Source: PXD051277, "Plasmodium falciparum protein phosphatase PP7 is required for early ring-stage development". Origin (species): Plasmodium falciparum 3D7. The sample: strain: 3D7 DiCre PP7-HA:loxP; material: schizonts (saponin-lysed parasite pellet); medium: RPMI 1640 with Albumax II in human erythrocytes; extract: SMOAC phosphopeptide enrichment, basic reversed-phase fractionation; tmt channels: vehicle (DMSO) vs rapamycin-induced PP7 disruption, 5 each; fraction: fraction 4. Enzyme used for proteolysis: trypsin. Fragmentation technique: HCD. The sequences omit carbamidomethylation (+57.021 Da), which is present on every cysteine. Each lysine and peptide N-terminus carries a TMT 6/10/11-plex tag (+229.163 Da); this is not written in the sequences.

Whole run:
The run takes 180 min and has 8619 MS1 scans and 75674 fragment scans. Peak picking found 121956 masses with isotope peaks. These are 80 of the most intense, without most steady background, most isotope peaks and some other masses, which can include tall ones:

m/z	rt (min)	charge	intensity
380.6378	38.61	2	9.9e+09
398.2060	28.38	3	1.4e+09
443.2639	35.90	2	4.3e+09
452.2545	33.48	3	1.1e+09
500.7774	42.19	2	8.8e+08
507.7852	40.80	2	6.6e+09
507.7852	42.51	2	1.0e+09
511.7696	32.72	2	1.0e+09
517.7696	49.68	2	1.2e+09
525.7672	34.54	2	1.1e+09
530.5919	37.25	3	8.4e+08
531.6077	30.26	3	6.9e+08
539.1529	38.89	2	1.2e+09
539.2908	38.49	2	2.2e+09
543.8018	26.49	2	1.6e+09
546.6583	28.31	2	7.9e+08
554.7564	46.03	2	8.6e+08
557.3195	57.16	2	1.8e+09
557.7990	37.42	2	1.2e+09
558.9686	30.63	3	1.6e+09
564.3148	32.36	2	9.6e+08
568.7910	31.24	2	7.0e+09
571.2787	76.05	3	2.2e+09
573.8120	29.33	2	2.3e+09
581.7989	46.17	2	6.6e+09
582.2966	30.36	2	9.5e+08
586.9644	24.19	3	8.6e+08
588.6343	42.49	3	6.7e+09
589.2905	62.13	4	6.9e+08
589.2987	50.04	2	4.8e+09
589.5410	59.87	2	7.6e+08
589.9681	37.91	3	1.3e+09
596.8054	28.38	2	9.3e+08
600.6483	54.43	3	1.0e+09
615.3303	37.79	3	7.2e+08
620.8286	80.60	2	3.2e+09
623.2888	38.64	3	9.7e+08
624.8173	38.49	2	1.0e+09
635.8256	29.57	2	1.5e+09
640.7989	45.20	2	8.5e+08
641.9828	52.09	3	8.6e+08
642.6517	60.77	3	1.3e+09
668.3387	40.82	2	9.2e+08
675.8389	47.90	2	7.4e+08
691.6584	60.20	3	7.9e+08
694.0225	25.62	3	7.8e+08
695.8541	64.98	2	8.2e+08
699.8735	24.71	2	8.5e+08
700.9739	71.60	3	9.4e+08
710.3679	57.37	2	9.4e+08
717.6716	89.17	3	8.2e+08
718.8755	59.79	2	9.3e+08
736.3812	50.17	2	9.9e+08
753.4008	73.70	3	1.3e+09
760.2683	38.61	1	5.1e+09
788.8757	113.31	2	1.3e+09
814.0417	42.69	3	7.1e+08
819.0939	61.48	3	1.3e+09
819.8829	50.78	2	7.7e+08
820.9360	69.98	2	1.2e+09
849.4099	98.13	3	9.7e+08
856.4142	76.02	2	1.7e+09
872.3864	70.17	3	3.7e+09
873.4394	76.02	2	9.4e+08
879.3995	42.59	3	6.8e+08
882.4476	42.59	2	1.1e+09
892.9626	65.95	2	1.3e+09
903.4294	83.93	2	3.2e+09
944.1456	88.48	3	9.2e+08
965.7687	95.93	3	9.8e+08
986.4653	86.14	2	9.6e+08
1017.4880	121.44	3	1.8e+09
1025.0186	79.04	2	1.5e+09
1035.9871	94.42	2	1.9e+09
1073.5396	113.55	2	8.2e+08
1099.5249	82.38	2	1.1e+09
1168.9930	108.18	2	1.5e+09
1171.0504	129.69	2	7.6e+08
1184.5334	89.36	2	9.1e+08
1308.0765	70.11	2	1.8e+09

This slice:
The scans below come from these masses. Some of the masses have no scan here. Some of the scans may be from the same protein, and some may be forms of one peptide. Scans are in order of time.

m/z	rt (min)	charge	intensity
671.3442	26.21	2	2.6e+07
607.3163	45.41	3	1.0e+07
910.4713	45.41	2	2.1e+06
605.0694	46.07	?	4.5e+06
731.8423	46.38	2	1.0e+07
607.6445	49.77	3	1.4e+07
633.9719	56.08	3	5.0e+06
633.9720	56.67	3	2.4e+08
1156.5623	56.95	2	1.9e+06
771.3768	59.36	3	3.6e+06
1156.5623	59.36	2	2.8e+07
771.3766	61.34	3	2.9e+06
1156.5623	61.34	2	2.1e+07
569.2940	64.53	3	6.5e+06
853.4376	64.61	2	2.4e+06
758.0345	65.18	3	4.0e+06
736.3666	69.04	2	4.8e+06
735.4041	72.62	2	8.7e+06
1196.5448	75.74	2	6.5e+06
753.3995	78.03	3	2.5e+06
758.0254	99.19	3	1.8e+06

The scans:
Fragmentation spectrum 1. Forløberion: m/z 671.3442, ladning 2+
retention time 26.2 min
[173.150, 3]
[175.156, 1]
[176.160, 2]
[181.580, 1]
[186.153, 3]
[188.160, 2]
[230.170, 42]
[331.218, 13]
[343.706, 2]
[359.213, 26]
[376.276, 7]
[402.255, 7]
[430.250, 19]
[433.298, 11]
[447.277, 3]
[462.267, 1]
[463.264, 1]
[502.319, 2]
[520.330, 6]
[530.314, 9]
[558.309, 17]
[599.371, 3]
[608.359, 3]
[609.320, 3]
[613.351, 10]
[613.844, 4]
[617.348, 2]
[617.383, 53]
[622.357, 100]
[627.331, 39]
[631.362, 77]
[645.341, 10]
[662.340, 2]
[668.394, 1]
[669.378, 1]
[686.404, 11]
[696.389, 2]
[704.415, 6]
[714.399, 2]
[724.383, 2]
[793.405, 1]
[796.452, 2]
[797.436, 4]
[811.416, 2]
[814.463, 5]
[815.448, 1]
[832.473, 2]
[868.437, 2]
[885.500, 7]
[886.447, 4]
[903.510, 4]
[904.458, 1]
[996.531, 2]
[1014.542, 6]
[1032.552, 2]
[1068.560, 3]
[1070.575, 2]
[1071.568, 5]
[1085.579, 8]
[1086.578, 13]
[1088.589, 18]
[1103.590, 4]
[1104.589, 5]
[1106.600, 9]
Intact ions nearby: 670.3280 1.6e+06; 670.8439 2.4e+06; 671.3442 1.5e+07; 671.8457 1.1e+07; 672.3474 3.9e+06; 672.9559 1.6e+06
Assignment: EAQS(+79.97)PSGK
Probability: 99%
What each peak is:
376.276 y1
433.298 y2
520.330 y3
617.383 y4
359.213 b1
430.250 b2
558.309 b3
502.319 y3-H2O
599.371 y4-H2O
686.404 y5-H3PO4
343.706 y5-H3PO4++
814.463 y6-H3PO4
885.500 y7-H3PO4
627.331 b4-H3PO4
724.383 b5-H3PO4
811.416 b6-H3PO4
868.437 b7-H3PO4
331.218 a1
402.255 a2
530.314 a3
622.357 prec-H3PO4++
662.340 prec-H2O++
230.170 tag ion

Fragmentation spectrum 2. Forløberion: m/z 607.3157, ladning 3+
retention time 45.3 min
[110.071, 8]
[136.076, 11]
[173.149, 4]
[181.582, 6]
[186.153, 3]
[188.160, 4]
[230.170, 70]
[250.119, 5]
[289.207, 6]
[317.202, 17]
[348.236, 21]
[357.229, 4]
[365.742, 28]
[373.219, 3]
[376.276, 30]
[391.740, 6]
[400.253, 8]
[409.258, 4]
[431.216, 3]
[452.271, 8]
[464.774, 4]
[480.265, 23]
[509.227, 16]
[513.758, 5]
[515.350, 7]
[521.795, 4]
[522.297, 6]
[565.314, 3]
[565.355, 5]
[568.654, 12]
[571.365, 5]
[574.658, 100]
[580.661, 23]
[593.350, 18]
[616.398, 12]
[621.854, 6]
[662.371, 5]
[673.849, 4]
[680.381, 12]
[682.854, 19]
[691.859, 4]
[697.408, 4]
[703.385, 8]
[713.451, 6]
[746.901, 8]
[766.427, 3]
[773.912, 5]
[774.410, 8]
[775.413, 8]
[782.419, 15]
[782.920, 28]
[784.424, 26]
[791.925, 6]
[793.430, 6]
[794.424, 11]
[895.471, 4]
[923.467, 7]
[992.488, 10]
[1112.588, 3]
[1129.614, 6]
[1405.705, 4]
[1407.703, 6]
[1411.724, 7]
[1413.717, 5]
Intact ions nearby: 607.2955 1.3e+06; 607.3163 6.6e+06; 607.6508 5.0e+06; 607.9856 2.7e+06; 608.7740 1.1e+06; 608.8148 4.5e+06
Assignment: SYLSNES(+79.97)PTRK
Probability: 99%
What each peak is:
376.276 y1
365.742 y4++
513.758 y6++
317.202 b1
480.265 b2
593.350 b3
680.381 b4
794.424 b5
923.467 b6
515.350 y2-NH3
616.398 y3-NH3
713.451 y4-NH3
357.229 y4-NH3++
400.253 y5-H3PO4++
464.774 y6-H3PO4++
521.795 y7-H3PO4++
1129.614 y8-H3PO4
565.314 y8-H3PO4++
621.854 y9-H3PO4++
703.385 y10-H3PO4++
662.371 b4-H2O
992.488 b7-H3PO4
673.849 b10-H3PO4++
289.207 a1
452.271 a2
565.355 a3
766.427 a5
895.471 a6
574.658 prec-H3PO4+++
136.076 Imm-Y
230.170 tag ion

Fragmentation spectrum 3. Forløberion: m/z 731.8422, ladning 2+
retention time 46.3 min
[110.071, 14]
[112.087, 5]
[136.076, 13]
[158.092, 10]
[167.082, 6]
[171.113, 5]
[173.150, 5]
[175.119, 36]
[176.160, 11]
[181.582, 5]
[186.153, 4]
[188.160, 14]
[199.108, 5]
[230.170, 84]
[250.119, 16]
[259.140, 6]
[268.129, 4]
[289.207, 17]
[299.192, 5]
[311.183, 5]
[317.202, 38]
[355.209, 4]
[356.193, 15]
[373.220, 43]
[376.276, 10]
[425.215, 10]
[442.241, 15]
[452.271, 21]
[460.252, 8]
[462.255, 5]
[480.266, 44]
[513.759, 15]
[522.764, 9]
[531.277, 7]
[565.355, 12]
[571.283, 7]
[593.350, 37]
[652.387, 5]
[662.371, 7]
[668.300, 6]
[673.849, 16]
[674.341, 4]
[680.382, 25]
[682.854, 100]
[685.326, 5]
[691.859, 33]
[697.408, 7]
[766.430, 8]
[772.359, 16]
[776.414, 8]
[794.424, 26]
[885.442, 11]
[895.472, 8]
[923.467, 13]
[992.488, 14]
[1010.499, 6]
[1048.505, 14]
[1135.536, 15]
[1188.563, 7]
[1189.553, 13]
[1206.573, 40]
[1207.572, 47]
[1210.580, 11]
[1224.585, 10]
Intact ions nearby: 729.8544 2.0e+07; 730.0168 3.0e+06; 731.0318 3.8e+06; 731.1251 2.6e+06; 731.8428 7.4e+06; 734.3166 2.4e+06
Compared with scan 2, the neutral mass is about 357.26 Da lighter. Shared peaks include that scan's b1, b2, b3, b4, b5 and b6.
Assignment: SYLSNES(+79.97)PTR
Probability: 99%
What each peak is:
175.119 y1
373.220 y3
317.202 b1
480.266 b2
593.350 b3
680.382 b4
794.424 b5
923.467 b6
158.092 y1-NH3
259.140 y2-NH3
355.209 y3-H2O
356.193 y3-NH3
442.241 y4-H3PO4
571.283 y5-H3PO4
685.326 y6-H3PO4
772.359 y7-H3PO4
885.442 y8-H3PO4
1048.505 y9-H3PO4
462.255 b2-H2O
662.371 b4-H2O
776.414 b5-H2O
992.488 b7-H3PO4
289.207 a1
452.271 a2
565.355 a3
652.387 a4
766.430 a5
895.472 a6
682.854 prec-H3PO4++
171.113 internal PT-CO
199.108 internal PT
112.087 Imm-R-NH3
136.076 Imm-Y
230.170 tag ion

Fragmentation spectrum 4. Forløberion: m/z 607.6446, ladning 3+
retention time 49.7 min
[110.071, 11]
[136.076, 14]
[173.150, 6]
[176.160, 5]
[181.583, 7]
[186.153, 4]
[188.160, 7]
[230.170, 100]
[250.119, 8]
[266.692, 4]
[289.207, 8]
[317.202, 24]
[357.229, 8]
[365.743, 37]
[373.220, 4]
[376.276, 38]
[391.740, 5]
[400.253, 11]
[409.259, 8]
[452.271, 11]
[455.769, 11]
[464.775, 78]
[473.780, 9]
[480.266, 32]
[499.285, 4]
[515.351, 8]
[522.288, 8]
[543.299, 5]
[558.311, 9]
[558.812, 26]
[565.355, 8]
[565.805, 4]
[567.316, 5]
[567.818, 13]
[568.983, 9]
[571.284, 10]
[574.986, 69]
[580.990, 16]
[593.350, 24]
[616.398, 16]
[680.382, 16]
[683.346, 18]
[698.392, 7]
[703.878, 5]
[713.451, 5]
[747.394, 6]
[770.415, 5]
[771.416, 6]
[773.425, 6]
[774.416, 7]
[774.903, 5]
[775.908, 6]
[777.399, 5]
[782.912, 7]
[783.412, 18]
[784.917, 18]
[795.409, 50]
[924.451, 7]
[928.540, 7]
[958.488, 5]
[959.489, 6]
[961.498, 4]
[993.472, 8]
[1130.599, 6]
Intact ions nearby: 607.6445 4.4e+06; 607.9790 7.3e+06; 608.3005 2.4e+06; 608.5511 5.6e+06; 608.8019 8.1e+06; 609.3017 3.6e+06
Against scan 2, this peptide measures about 0.99 Da heavier. Recurring here: that scan's b1, b2, b3, y1 and y4++.
Assignment: SYLS(+79.97)N(+0.98)ESPTRK
Probability: 80%
Close rivals: another sequence or form (20%)
What each peak is:
376.276 y1
266.692 y2++
365.743 y4++
409.259 y5++
473.780 y6++
317.202 b1
480.266 b2
593.350 b3
515.351 y2-NH3
616.398 y3-NH3
713.451 y4-NH3
357.229 y4-NH3++
400.253 y5-H2O++
928.540 y6-H2O
464.775 y6-H2O++
522.288 y7-H2O++
1130.599 y8-H3PO4
565.805 y8-H3PO4++
703.878 y10-H3PO4++
777.399 b5-H3PO4
993.472 b7-H3PO4
289.207 a1
452.271 a2
565.355 a3
574.986 prec-H3PO4+++
136.076 Imm-Y
230.170 tag ion

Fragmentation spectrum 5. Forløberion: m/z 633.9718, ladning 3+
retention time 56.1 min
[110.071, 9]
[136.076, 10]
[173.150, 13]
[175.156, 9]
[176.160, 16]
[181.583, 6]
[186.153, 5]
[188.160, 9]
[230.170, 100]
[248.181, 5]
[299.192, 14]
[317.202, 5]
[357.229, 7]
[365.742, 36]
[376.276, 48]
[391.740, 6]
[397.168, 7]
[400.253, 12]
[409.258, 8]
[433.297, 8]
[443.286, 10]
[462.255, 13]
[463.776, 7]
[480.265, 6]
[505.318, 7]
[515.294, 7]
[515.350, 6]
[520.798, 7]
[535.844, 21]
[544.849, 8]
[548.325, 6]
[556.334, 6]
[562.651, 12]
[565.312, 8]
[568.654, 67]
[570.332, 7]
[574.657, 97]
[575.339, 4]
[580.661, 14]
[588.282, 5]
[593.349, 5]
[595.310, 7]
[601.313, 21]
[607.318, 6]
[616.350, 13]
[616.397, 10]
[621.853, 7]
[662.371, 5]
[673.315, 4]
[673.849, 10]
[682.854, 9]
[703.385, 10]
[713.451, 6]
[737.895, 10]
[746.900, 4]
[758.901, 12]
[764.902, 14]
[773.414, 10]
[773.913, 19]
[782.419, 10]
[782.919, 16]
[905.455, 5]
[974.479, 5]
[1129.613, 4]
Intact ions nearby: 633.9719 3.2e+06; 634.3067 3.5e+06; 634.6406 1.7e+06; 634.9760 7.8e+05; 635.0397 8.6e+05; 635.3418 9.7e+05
Relative to scan 2, this peptide measures about 79.97 Da heavier. The peaks in common include scan 2's y1 and y4++. Moved by the same mass: that scan's b1 to 397.168, b3 to 673.315.
Assignment: S(+79.97)YLSNES(+79.97)PTRK
Probability: 99%
What each peak is:
376.276 y1
365.742 y4++
397.168 b1
673.315 b3
515.350 y2-NH3
616.397 y3-NH3
713.451 y4-NH3
357.229 y4-NH3++
400.253 y5-H3PO4++
1129.613 y8-H3PO4
565.312 y8-H3PO4++
621.853 y9-H3PO4++
703.385 y10-H3PO4++
462.255 b2-H3PO4
575.339 b3-H3PO4
662.371 b4-H3PO4
905.455 b6-H3PO4
601.313 prec-H3PO4+++
136.076 Imm-Y
230.170 tag ion

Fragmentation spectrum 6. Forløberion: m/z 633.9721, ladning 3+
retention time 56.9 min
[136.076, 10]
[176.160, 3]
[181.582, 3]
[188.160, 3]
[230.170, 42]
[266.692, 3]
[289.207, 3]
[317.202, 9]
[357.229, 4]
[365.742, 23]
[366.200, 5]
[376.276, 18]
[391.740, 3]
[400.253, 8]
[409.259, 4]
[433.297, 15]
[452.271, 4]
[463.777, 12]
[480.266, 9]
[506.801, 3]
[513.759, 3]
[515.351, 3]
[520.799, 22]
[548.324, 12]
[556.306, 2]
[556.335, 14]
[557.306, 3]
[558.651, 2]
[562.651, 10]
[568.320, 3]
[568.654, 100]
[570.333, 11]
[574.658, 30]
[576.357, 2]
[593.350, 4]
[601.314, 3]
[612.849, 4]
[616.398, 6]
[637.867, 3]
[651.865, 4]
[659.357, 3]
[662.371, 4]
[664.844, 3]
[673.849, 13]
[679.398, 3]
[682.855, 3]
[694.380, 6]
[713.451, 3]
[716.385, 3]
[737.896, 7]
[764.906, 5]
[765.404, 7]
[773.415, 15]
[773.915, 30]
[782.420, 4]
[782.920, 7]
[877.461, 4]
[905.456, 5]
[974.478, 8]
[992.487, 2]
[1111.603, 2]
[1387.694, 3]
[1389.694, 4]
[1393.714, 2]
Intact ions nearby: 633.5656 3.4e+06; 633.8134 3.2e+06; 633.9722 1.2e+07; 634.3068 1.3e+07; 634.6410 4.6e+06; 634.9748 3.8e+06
Compared with scan 2, this peptide measures about 79.97 Da heavier. Shared peaks include scan 2's b1, b2, b3, y1, y4++ and y6++.
Assignment: SYLS(+79.97)NES(+79.97)PTRK
Probability: 99%
What each peak is:
376.276 y1
266.692 y2++
365.742 y4++
513.759 y6++
317.202 b1
480.266 b2
593.350 b3
515.351 y2-NH3
616.398 y3-NH3
713.451 y4-NH3
357.229 y4-NH3++
400.253 y5-H3PO4++
662.371 b4-H3PO4
905.456 b6-H3PO4
289.207 a1
452.271 a2
601.314 prec-H3PO4+++
136.076 Imm-Y
230.170 tag ion

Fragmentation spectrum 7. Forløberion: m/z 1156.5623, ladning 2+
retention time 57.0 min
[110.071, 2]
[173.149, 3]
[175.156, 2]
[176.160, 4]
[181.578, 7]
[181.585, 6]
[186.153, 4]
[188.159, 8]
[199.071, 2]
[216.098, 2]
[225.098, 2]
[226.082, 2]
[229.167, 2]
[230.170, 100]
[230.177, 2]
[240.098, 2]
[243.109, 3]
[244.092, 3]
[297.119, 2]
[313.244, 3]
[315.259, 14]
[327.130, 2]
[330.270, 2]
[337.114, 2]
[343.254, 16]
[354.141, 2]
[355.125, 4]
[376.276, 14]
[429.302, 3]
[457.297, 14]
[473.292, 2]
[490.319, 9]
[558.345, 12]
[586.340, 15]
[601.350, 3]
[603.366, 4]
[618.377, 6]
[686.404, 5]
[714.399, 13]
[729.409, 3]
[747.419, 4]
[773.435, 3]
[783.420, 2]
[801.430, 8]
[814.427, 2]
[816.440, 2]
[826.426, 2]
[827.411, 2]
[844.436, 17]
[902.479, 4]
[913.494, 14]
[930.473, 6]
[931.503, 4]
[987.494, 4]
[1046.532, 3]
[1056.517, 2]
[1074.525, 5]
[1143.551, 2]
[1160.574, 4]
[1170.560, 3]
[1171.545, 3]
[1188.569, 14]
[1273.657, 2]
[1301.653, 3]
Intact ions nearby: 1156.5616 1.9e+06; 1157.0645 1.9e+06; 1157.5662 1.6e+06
Assignment: INEQSEGSNLPS(+79.97)EQNK
Probability: 99%
What each peak is:
376.276 y1
490.319 y2
618.377 y3
747.419 y4
343.254 b1
457.297 b2
586.340 b3
714.399 b4
801.430 b5
930.473 b6
987.494 b7
1074.525 b8
1188.569 b9
1301.653 b10
473.292 y2-NH3
601.350 y3-NH3
729.409 y4-H2O
816.440 y5-H3PO4
913.494 y6-H3PO4
783.420 b5-H2O
1056.517 b8-H2O
1170.560 b9-H2O
1171.545 b9-NH3
315.259 a1
429.302 a2
558.345 a3
686.404 a4
773.435 a5
902.479 a6
1046.532 a8
1160.574 a9
1273.657 a10
216.098 internal QS
226.082 internal NE-H2O
243.109 internal QN
244.092 internal NE
230.170 tag ion

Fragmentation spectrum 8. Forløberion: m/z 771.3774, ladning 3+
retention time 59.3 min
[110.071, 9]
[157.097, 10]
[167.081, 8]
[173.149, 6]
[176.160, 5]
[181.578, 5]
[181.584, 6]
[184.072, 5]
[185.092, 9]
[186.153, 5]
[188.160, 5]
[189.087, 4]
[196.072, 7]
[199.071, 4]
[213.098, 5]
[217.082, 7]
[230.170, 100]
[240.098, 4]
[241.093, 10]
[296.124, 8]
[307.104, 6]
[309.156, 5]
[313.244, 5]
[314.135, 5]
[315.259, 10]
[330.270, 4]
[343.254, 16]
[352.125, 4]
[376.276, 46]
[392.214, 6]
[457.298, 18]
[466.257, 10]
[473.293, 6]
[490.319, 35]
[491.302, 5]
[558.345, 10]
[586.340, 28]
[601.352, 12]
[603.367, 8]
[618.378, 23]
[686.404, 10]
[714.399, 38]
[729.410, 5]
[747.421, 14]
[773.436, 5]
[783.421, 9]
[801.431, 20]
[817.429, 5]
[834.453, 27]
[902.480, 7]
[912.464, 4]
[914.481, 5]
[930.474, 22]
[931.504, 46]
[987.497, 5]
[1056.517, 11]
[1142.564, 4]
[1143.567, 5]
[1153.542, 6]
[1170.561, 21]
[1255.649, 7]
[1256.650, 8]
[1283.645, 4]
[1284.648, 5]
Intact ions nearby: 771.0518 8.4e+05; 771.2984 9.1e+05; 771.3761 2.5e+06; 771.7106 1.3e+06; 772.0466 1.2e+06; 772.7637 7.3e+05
The same neutral mass as scan 7, in a different charge state, but 2 min later. A modification may sit on another residue here, which would move the fragments between the two sites. Recurring here: scan 7's b4, b5, b6, b7, y1, y2, y3 and y4.
Assignment: INEQSEGS(+79.97)NLPSEQNK
Probability: 99%
What each peak is:
376.276 y1
490.319 y2
618.378 y3
747.421 y4
834.453 y5
931.504 y6
466.257 y6++
343.254 b1
457.298 b2
586.340 b3
714.399 b4
801.431 b5
930.474 b6
987.497 b7
473.293 y2-NH3
601.352 y3-NH3
729.410 y4-H2O
817.429 y5-NH3
914.481 y6-NH3
783.421 b5-H2O
912.464 b6-H2O
1056.517 b8-H3PO4
1170.561 b9-H3PO4
1283.645 b10-H3PO4
315.259 a1
558.345 a3
686.404 a4
773.436 a5
902.480 a6
157.097 internal PS-CO
167.081 internal PS-H2O
185.092 internal PS
189.087 internal SE-CO
199.071 internal SE-H2O
217.082 internal SE
296.124 internal PSE-H2O
314.135 internal PSE
230.170 tag ion
1284.648 b10-H3PO4 M+1

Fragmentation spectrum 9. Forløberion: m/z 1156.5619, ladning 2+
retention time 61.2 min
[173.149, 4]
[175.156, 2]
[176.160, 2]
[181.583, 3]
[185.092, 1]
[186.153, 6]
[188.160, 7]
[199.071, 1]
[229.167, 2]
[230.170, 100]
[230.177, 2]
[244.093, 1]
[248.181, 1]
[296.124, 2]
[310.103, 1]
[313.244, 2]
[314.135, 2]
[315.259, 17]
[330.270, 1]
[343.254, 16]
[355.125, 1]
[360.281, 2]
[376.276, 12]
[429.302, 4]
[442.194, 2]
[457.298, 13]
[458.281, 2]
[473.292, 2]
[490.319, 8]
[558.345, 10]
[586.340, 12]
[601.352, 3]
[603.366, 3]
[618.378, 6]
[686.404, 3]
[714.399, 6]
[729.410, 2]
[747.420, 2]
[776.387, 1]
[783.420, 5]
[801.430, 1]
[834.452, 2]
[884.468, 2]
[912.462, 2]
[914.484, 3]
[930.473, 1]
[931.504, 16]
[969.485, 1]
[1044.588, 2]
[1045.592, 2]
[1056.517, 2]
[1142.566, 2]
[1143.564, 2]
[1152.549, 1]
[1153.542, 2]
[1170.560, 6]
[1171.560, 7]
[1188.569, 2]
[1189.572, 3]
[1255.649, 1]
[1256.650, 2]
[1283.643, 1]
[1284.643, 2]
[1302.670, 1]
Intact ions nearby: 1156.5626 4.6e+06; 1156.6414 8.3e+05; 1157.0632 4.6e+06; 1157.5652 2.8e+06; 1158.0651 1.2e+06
Same precursor as scan 7, but 4 min later. A modification may sit on another residue here, which would move the fragments between the two sites. Recurring here: that scan's b3, b4, b5, b6, y1, y2, y3 and y4.
Assignment: INEQSEGS(+79.97)NLPSEQNK
Probability: 85%
Close rivals: INEQS(+79.97)EGSNLPSEQNK (15%)
Too few site-determining ions to place the modification firmly.
What each peak is for the leading candidate:
376.276 y1
490.319 y2
618.378 y3
747.420 y4
834.452 y5
931.504 y6
1044.588 y7
343.254 b1
457.298 b2
586.340 b3
714.399 b4
801.430 b5
930.473 b6
473.292 y2-NH3
601.352 y3-NH3
729.410 y4-H2O
914.484 y6-NH3
783.420 b5-H2O
912.462 b6-H2O
969.485 b7-H2O
1056.517 b8-H3PO4
1170.560 b9-H3PO4
1283.643 b10-H3PO4
315.259 a1
429.302 a2
558.345 a3
686.404 a4
185.092 internal PS
244.093 internal NE
296.124 internal PSE-H2O
314.135 internal PSE
442.194 internal PSEQ
230.170 tag ion
1045.592 y7 M+1
1171.560 b9-H3PO4 M+1
1284.643 b10-H3PO4 M+1

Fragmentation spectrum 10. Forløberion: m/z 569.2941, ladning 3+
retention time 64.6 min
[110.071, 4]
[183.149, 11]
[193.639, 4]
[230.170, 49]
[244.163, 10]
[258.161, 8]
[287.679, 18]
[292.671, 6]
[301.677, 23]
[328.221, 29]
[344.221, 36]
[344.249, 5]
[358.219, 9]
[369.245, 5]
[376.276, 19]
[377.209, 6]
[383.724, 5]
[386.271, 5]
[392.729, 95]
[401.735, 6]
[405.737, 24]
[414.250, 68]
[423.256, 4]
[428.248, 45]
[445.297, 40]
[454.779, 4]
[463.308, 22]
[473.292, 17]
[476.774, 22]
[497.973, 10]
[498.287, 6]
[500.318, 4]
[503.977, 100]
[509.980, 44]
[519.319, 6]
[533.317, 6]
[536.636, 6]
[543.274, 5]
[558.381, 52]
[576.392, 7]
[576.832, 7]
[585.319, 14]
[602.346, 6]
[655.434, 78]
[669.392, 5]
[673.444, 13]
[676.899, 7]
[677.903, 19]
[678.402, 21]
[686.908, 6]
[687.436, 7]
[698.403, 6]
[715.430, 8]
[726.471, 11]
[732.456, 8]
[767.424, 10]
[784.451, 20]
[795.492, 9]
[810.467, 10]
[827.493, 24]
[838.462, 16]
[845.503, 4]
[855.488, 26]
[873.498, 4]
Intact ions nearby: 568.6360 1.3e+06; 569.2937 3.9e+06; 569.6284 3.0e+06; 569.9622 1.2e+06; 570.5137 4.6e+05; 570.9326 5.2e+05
Assignment: RESLS(+79.97)APIS(+79.97)K
Probability: 99%
What each peak is:
376.276 y1
543.274 y2
377.209 y4++
386.271 b1
193.639 b1++
258.161 b2++
602.346 b3
301.677 b3++
715.430 b4
358.219 b4++
445.297 y2-H3PO4
558.381 y3-H3PO4
655.434 y4-H3PO4
328.221 y4-H3PO4++
726.471 y5-H3PO4
498.287 b2-NH3
585.319 b3-NH3
292.671 b3-H2O++
698.403 b4-NH3
784.451 b5-H3PO4
392.729 b5-H3PO4++
855.488 b6-H3PO4
428.248 b6-H3PO4++
476.774 b7-H3PO4++
533.317 b8-H3PO4++
687.436 a4
536.636 prec-H3PO4+++
230.170 tag ion

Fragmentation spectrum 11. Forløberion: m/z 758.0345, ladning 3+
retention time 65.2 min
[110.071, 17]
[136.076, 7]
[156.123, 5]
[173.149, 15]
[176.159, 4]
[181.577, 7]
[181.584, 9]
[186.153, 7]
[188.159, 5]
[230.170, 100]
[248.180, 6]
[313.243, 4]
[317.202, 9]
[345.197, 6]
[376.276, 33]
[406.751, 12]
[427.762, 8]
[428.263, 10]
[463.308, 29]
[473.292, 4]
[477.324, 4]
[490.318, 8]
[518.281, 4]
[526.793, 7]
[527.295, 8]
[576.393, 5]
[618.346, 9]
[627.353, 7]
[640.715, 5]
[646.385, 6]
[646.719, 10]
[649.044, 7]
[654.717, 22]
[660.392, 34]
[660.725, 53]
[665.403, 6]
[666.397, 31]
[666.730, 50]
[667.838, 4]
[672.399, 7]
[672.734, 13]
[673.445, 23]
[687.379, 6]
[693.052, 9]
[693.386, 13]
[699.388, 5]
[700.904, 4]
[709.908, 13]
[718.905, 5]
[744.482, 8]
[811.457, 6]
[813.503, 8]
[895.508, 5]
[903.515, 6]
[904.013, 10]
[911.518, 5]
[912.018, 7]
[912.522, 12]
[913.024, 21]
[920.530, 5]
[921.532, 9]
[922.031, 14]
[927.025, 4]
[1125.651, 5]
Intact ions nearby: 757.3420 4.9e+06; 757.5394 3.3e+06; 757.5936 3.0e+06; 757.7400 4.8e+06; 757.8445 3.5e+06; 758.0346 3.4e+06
Assignment: SVGS(+79.97)RRES(+79.97)LS(+79.97)APISK
Probability: 95%
What each peak is:
376.276 y1
463.308 y2
576.393 y3
673.445 y4
744.482 y5
317.202 b1
473.292 b3
813.503 y6-H3PO4
427.762 b6-H3PO4++
230.170 tag ion

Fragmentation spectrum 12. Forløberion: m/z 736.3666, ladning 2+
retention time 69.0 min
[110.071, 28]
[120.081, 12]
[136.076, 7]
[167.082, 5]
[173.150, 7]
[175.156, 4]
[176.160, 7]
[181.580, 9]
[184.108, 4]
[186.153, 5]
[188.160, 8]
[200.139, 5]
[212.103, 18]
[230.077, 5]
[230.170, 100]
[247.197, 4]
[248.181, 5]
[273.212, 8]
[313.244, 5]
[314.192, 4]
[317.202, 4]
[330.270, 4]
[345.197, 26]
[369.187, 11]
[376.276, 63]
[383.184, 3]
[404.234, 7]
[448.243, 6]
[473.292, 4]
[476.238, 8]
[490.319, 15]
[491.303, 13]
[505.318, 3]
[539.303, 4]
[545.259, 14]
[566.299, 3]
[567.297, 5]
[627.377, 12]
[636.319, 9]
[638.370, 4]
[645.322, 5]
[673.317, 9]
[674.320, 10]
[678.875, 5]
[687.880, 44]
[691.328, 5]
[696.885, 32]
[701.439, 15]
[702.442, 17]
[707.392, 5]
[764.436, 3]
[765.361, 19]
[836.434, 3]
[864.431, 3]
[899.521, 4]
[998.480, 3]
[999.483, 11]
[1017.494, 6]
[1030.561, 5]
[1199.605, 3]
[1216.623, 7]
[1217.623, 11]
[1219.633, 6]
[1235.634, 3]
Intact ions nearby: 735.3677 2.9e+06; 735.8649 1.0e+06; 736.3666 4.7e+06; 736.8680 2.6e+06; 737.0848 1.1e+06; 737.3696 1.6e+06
Assignment: DMS(+79.97)QPLDK
Probability: 90%
What each peak is:
376.276 y1
491.303 y2
701.439 y4
345.197 b1
476.238 b2
473.292 y2-H2O
545.259 b3-H3PO4
673.317 b4-H3PO4
998.480 b7-H3PO4
317.202 a1
448.243 a2
230.170 tag ion

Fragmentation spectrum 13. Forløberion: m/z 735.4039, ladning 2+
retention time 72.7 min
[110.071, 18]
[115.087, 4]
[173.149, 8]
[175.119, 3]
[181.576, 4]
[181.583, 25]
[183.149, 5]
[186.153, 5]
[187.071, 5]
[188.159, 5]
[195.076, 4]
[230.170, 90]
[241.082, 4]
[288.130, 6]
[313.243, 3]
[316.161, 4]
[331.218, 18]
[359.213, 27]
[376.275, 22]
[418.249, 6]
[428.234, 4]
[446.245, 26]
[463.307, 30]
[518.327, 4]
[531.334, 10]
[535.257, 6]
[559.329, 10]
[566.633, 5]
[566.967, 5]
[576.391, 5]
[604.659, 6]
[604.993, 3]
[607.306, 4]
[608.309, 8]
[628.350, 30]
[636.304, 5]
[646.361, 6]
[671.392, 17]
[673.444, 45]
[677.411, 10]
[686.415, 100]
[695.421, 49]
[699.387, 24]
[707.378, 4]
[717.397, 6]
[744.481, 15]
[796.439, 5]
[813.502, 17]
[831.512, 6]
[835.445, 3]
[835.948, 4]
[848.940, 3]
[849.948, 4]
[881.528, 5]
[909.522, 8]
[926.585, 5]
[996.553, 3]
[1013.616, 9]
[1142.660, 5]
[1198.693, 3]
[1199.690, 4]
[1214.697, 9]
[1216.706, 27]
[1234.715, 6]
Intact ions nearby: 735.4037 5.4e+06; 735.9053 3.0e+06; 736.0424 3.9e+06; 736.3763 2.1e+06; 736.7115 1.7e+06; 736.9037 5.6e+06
Compared with scan 11, this peptide measures about 802.29 Da lighter. Recurring here: that scan's y1, y2, y3, y4 and y5.
Assignment: ESLS(+79.97)APISK
Probability: 99%
What each peak is:
376.275 y1
463.307 y2
576.391 y3
673.444 y4
744.481 y5
359.213 b1
446.245 b2
559.329 b3
813.502 y6-H3PO4
926.585 y7-H3PO4
1013.616 y8-H3PO4
428.234 b2-H2O
628.350 b4-H3PO4
699.387 b5-H3PO4
796.439 b6-H3PO4
909.522 b7-H3PO4
996.553 b8-H3PO4
331.218 a1
418.249 a2
531.334 a3
686.415 prec-H3PO4++
230.170 tag ion

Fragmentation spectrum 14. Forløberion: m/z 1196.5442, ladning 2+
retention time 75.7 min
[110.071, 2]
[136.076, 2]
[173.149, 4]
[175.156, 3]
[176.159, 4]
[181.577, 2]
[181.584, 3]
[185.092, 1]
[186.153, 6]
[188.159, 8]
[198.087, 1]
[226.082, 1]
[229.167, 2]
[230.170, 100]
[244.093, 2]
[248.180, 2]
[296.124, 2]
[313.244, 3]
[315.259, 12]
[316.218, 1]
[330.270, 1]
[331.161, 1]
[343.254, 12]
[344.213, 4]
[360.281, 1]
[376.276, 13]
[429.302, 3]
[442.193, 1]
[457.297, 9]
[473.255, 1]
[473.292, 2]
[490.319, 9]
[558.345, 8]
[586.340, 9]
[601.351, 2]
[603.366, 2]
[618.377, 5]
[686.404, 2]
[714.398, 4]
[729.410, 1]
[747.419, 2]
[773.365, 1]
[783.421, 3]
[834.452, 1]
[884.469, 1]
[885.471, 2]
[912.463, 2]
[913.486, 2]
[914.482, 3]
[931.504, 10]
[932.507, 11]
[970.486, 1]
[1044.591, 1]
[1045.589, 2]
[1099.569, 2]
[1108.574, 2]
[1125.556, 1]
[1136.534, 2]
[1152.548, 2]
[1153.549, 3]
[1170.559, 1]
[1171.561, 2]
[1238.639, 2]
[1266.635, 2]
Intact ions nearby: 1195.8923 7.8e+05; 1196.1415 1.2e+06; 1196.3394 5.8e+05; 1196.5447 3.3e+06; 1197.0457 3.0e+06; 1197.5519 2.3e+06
Compared with scan 8, this peptide measures about 79.96 Da heavier. Recurring here: scan 8's b3, b4, y1, y2, y3, y4, y5 and y6.
Assignment: INEQS(+79.97)EGS(+79.97)NLPSEQNK
Probability: 99%
What each peak is:
376.276 y1
490.319 y2
618.377 y3
747.419 y4
834.452 y5
931.504 y6
1044.591 y7
343.254 b1
457.297 b2
586.340 b3
714.398 b4
473.292 y2-NH3
601.351 y3-NH3
729.410 y4-H2O
913.486 y6-H2O
914.482 y6-NH3
783.421 b5-H3PO4
912.463 b6-H3PO4
315.259 a1
429.302 a2
558.345 a3
686.404 a4
442.193 internal PSEQ
230.170 tag ion
932.507 y6 M+1

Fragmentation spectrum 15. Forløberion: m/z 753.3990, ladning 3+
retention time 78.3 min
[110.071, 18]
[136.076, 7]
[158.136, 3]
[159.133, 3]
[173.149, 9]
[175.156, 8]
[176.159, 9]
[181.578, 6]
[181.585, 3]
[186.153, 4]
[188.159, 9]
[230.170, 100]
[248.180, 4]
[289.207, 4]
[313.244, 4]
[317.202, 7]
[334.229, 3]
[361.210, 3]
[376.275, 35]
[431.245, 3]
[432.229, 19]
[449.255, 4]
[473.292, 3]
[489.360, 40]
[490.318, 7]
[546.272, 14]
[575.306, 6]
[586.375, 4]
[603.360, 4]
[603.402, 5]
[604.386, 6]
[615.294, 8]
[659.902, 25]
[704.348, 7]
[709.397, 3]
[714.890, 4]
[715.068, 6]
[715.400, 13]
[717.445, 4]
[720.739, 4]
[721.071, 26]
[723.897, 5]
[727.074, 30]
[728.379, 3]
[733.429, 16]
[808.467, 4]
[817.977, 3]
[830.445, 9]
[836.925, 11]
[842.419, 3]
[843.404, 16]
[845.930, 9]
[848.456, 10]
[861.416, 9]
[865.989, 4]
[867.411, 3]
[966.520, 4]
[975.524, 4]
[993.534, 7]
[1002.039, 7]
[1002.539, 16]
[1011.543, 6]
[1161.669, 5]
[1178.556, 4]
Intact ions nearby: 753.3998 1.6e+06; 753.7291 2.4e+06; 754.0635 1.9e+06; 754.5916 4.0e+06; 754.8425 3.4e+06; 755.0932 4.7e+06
Assignment: SNNS(+79.97)IDLKDEDIK
Probability: 99%
What each peak is:
376.275 y1
489.360 y2
604.386 y3
733.429 y4
848.456 y5
603.360 y6++
659.902 y7++
317.202 b1
431.245 b2
586.375 y3-H2O
830.445 y5-H2O
808.467 y10-H3PO4++
842.419 b6-H3PO4
289.207 a1
720.739 prec-H3PO4+++
230.170 tag ion

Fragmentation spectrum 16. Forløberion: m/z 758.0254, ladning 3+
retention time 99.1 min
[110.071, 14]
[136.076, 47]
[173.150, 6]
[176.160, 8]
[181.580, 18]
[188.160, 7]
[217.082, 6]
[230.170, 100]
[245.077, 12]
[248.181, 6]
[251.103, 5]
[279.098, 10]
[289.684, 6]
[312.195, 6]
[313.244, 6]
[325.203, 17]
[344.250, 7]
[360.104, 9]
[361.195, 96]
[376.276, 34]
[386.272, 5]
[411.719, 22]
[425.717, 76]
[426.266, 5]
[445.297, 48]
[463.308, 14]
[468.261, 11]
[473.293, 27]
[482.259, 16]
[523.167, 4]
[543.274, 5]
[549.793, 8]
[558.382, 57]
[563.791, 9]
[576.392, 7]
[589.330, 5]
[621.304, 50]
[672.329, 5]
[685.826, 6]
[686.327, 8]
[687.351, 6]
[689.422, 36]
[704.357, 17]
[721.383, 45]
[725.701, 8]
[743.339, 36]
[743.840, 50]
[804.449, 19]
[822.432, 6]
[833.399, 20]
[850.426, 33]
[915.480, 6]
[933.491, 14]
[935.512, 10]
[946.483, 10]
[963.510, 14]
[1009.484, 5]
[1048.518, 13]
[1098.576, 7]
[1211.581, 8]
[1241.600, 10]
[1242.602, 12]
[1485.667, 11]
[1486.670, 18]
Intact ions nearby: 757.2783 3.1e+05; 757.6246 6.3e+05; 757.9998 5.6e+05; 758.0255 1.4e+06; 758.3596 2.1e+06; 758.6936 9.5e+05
Assignment: RGYDEIYDEDMLS(+79.97)K
Probability: 99%
What each peak is:
376.276 y1
543.274 y2
386.272 b1
721.383 b4
361.195 b4++
850.426 b5
425.717 b5++
963.510 b6
482.259 b6++
563.791 b7++
1241.600 b8
621.304 b8++
685.826 b9++
1485.667 b10
743.339 b10++
445.297 y2-H3PO4
558.382 y3-H3PO4
689.422 y4-H3PO4
804.449 y5-H3PO4
933.491 y6-H3PO4
1048.518 y7-H3PO4
1211.581 y8-H3PO4
426.266 b2-NH3
589.330 b3-NH3
704.357 b4-NH3
833.399 b5-NH3
946.483 b6-NH3
822.432 a5
935.512 a6
217.082 internal DE-CO
245.077 internal DE
251.103 internal YD-CO
279.098 internal YD
360.104 internal DED
523.167 internal YDED
136.076 Imm-Y
230.170 tag ion
686.327 b9++ M+1
743.840 b10++ M+1
1242.602 b8 M+1
1486.670 b10 M+1

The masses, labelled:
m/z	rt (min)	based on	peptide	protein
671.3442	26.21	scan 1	EAQS(+79.97)PSGK	Regulator of chromosome condensation, putative (C0H4M6)
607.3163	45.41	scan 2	SYLSNES(+79.97)PTRK	Regulator of chromosome condensation, putative (C0H4M6)
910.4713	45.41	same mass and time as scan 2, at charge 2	SYLSNES(+79.97)PTRK	Regulator of chromosome condensation, putative (C0H4M6)
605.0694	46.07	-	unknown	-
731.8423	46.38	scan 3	SYLSNES(+79.97)PTR	Regulator of chromosome condensation, putative (C0H4M6)
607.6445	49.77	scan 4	SYLS(+79.97)N(+0.98)ESPTRK (uncertain)	Regulator of chromosome condensation, putative (C0H4M6), if the peptide is right
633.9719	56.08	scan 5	S(+79.97)YLSNES(+79.97)PTRK	Regulator of chromosome condensation, putative (C0H4M6)
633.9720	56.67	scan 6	SYLS(+79.97)NES(+79.97)PTRK	Regulator of chromosome condensation, putative (C0H4M6)
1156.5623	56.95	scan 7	INEQSEGSNLPS(+79.97)EQNK	Regulator of chromosome condensation, putative (C0H4M6)
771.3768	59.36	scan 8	INEQSEGS(+79.97)NLPSEQNK	Regulator of chromosome condensation, putative (C0H4M6)
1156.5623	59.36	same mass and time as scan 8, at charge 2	INEQSEGS(+79.97)NLPSEQNK	Regulator of chromosome condensation, putative (C0H4M6)
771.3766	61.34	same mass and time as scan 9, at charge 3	INEQSEGS(+79.97)NLPSEQNK (site uncertain)	Regulator of chromosome condensation, putative (C0H4M6)
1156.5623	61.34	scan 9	INEQSEGS(+79.97)NLPSEQNK (site uncertain)	Regulator of chromosome condensation, putative (C0H4M6)
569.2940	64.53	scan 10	RESLS(+79.97)APIS(+79.97)K	Regulator of chromosome condensation, putative (C0H4M6)
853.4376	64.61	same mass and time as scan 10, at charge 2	RESLS(+79.97)APIS(+79.97)K	Regulator of chromosome condensation, putative (C0H4M6)
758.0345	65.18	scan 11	SVGS(+79.97)RRES(+79.97)LS(+79.97)APISK	Regulator of chromosome condensation, putative (C0H4M6)
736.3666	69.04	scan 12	DMS(+79.97)QPLDK	Regulator of chromosome condensation, putative (C0H4M6)
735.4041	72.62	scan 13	ESLS(+79.97)APISK	Regulator of chromosome condensation, putative (C0H4M6)
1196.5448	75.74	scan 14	INEQS(+79.97)EGS(+79.97)NLPSEQNK	Regulator of chromosome condensation, putative (C0H4M6)
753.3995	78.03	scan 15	SNNS(+79.97)IDLKDEDIK	Regulator of chromosome condensation, putative (C0H4M6)
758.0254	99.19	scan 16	RGYDEIYDEDMLS(+79.97)K	Regulator of chromosome condensation, putative (C0H4M6)

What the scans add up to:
- Scans 1, 2, 3, 5, 6, 7, 8, 9, 10, 11, 12, 13, 14, 15 and 16: 10 peptides of Regulator of chromosome condensation, putative (PF3D7_0711500, C0H4M6). These scans cover residues 187-199, 471-484, 565-588, 597-607, 655-662 and 667-681 of its 688 residues. Scan 4 may belong here too.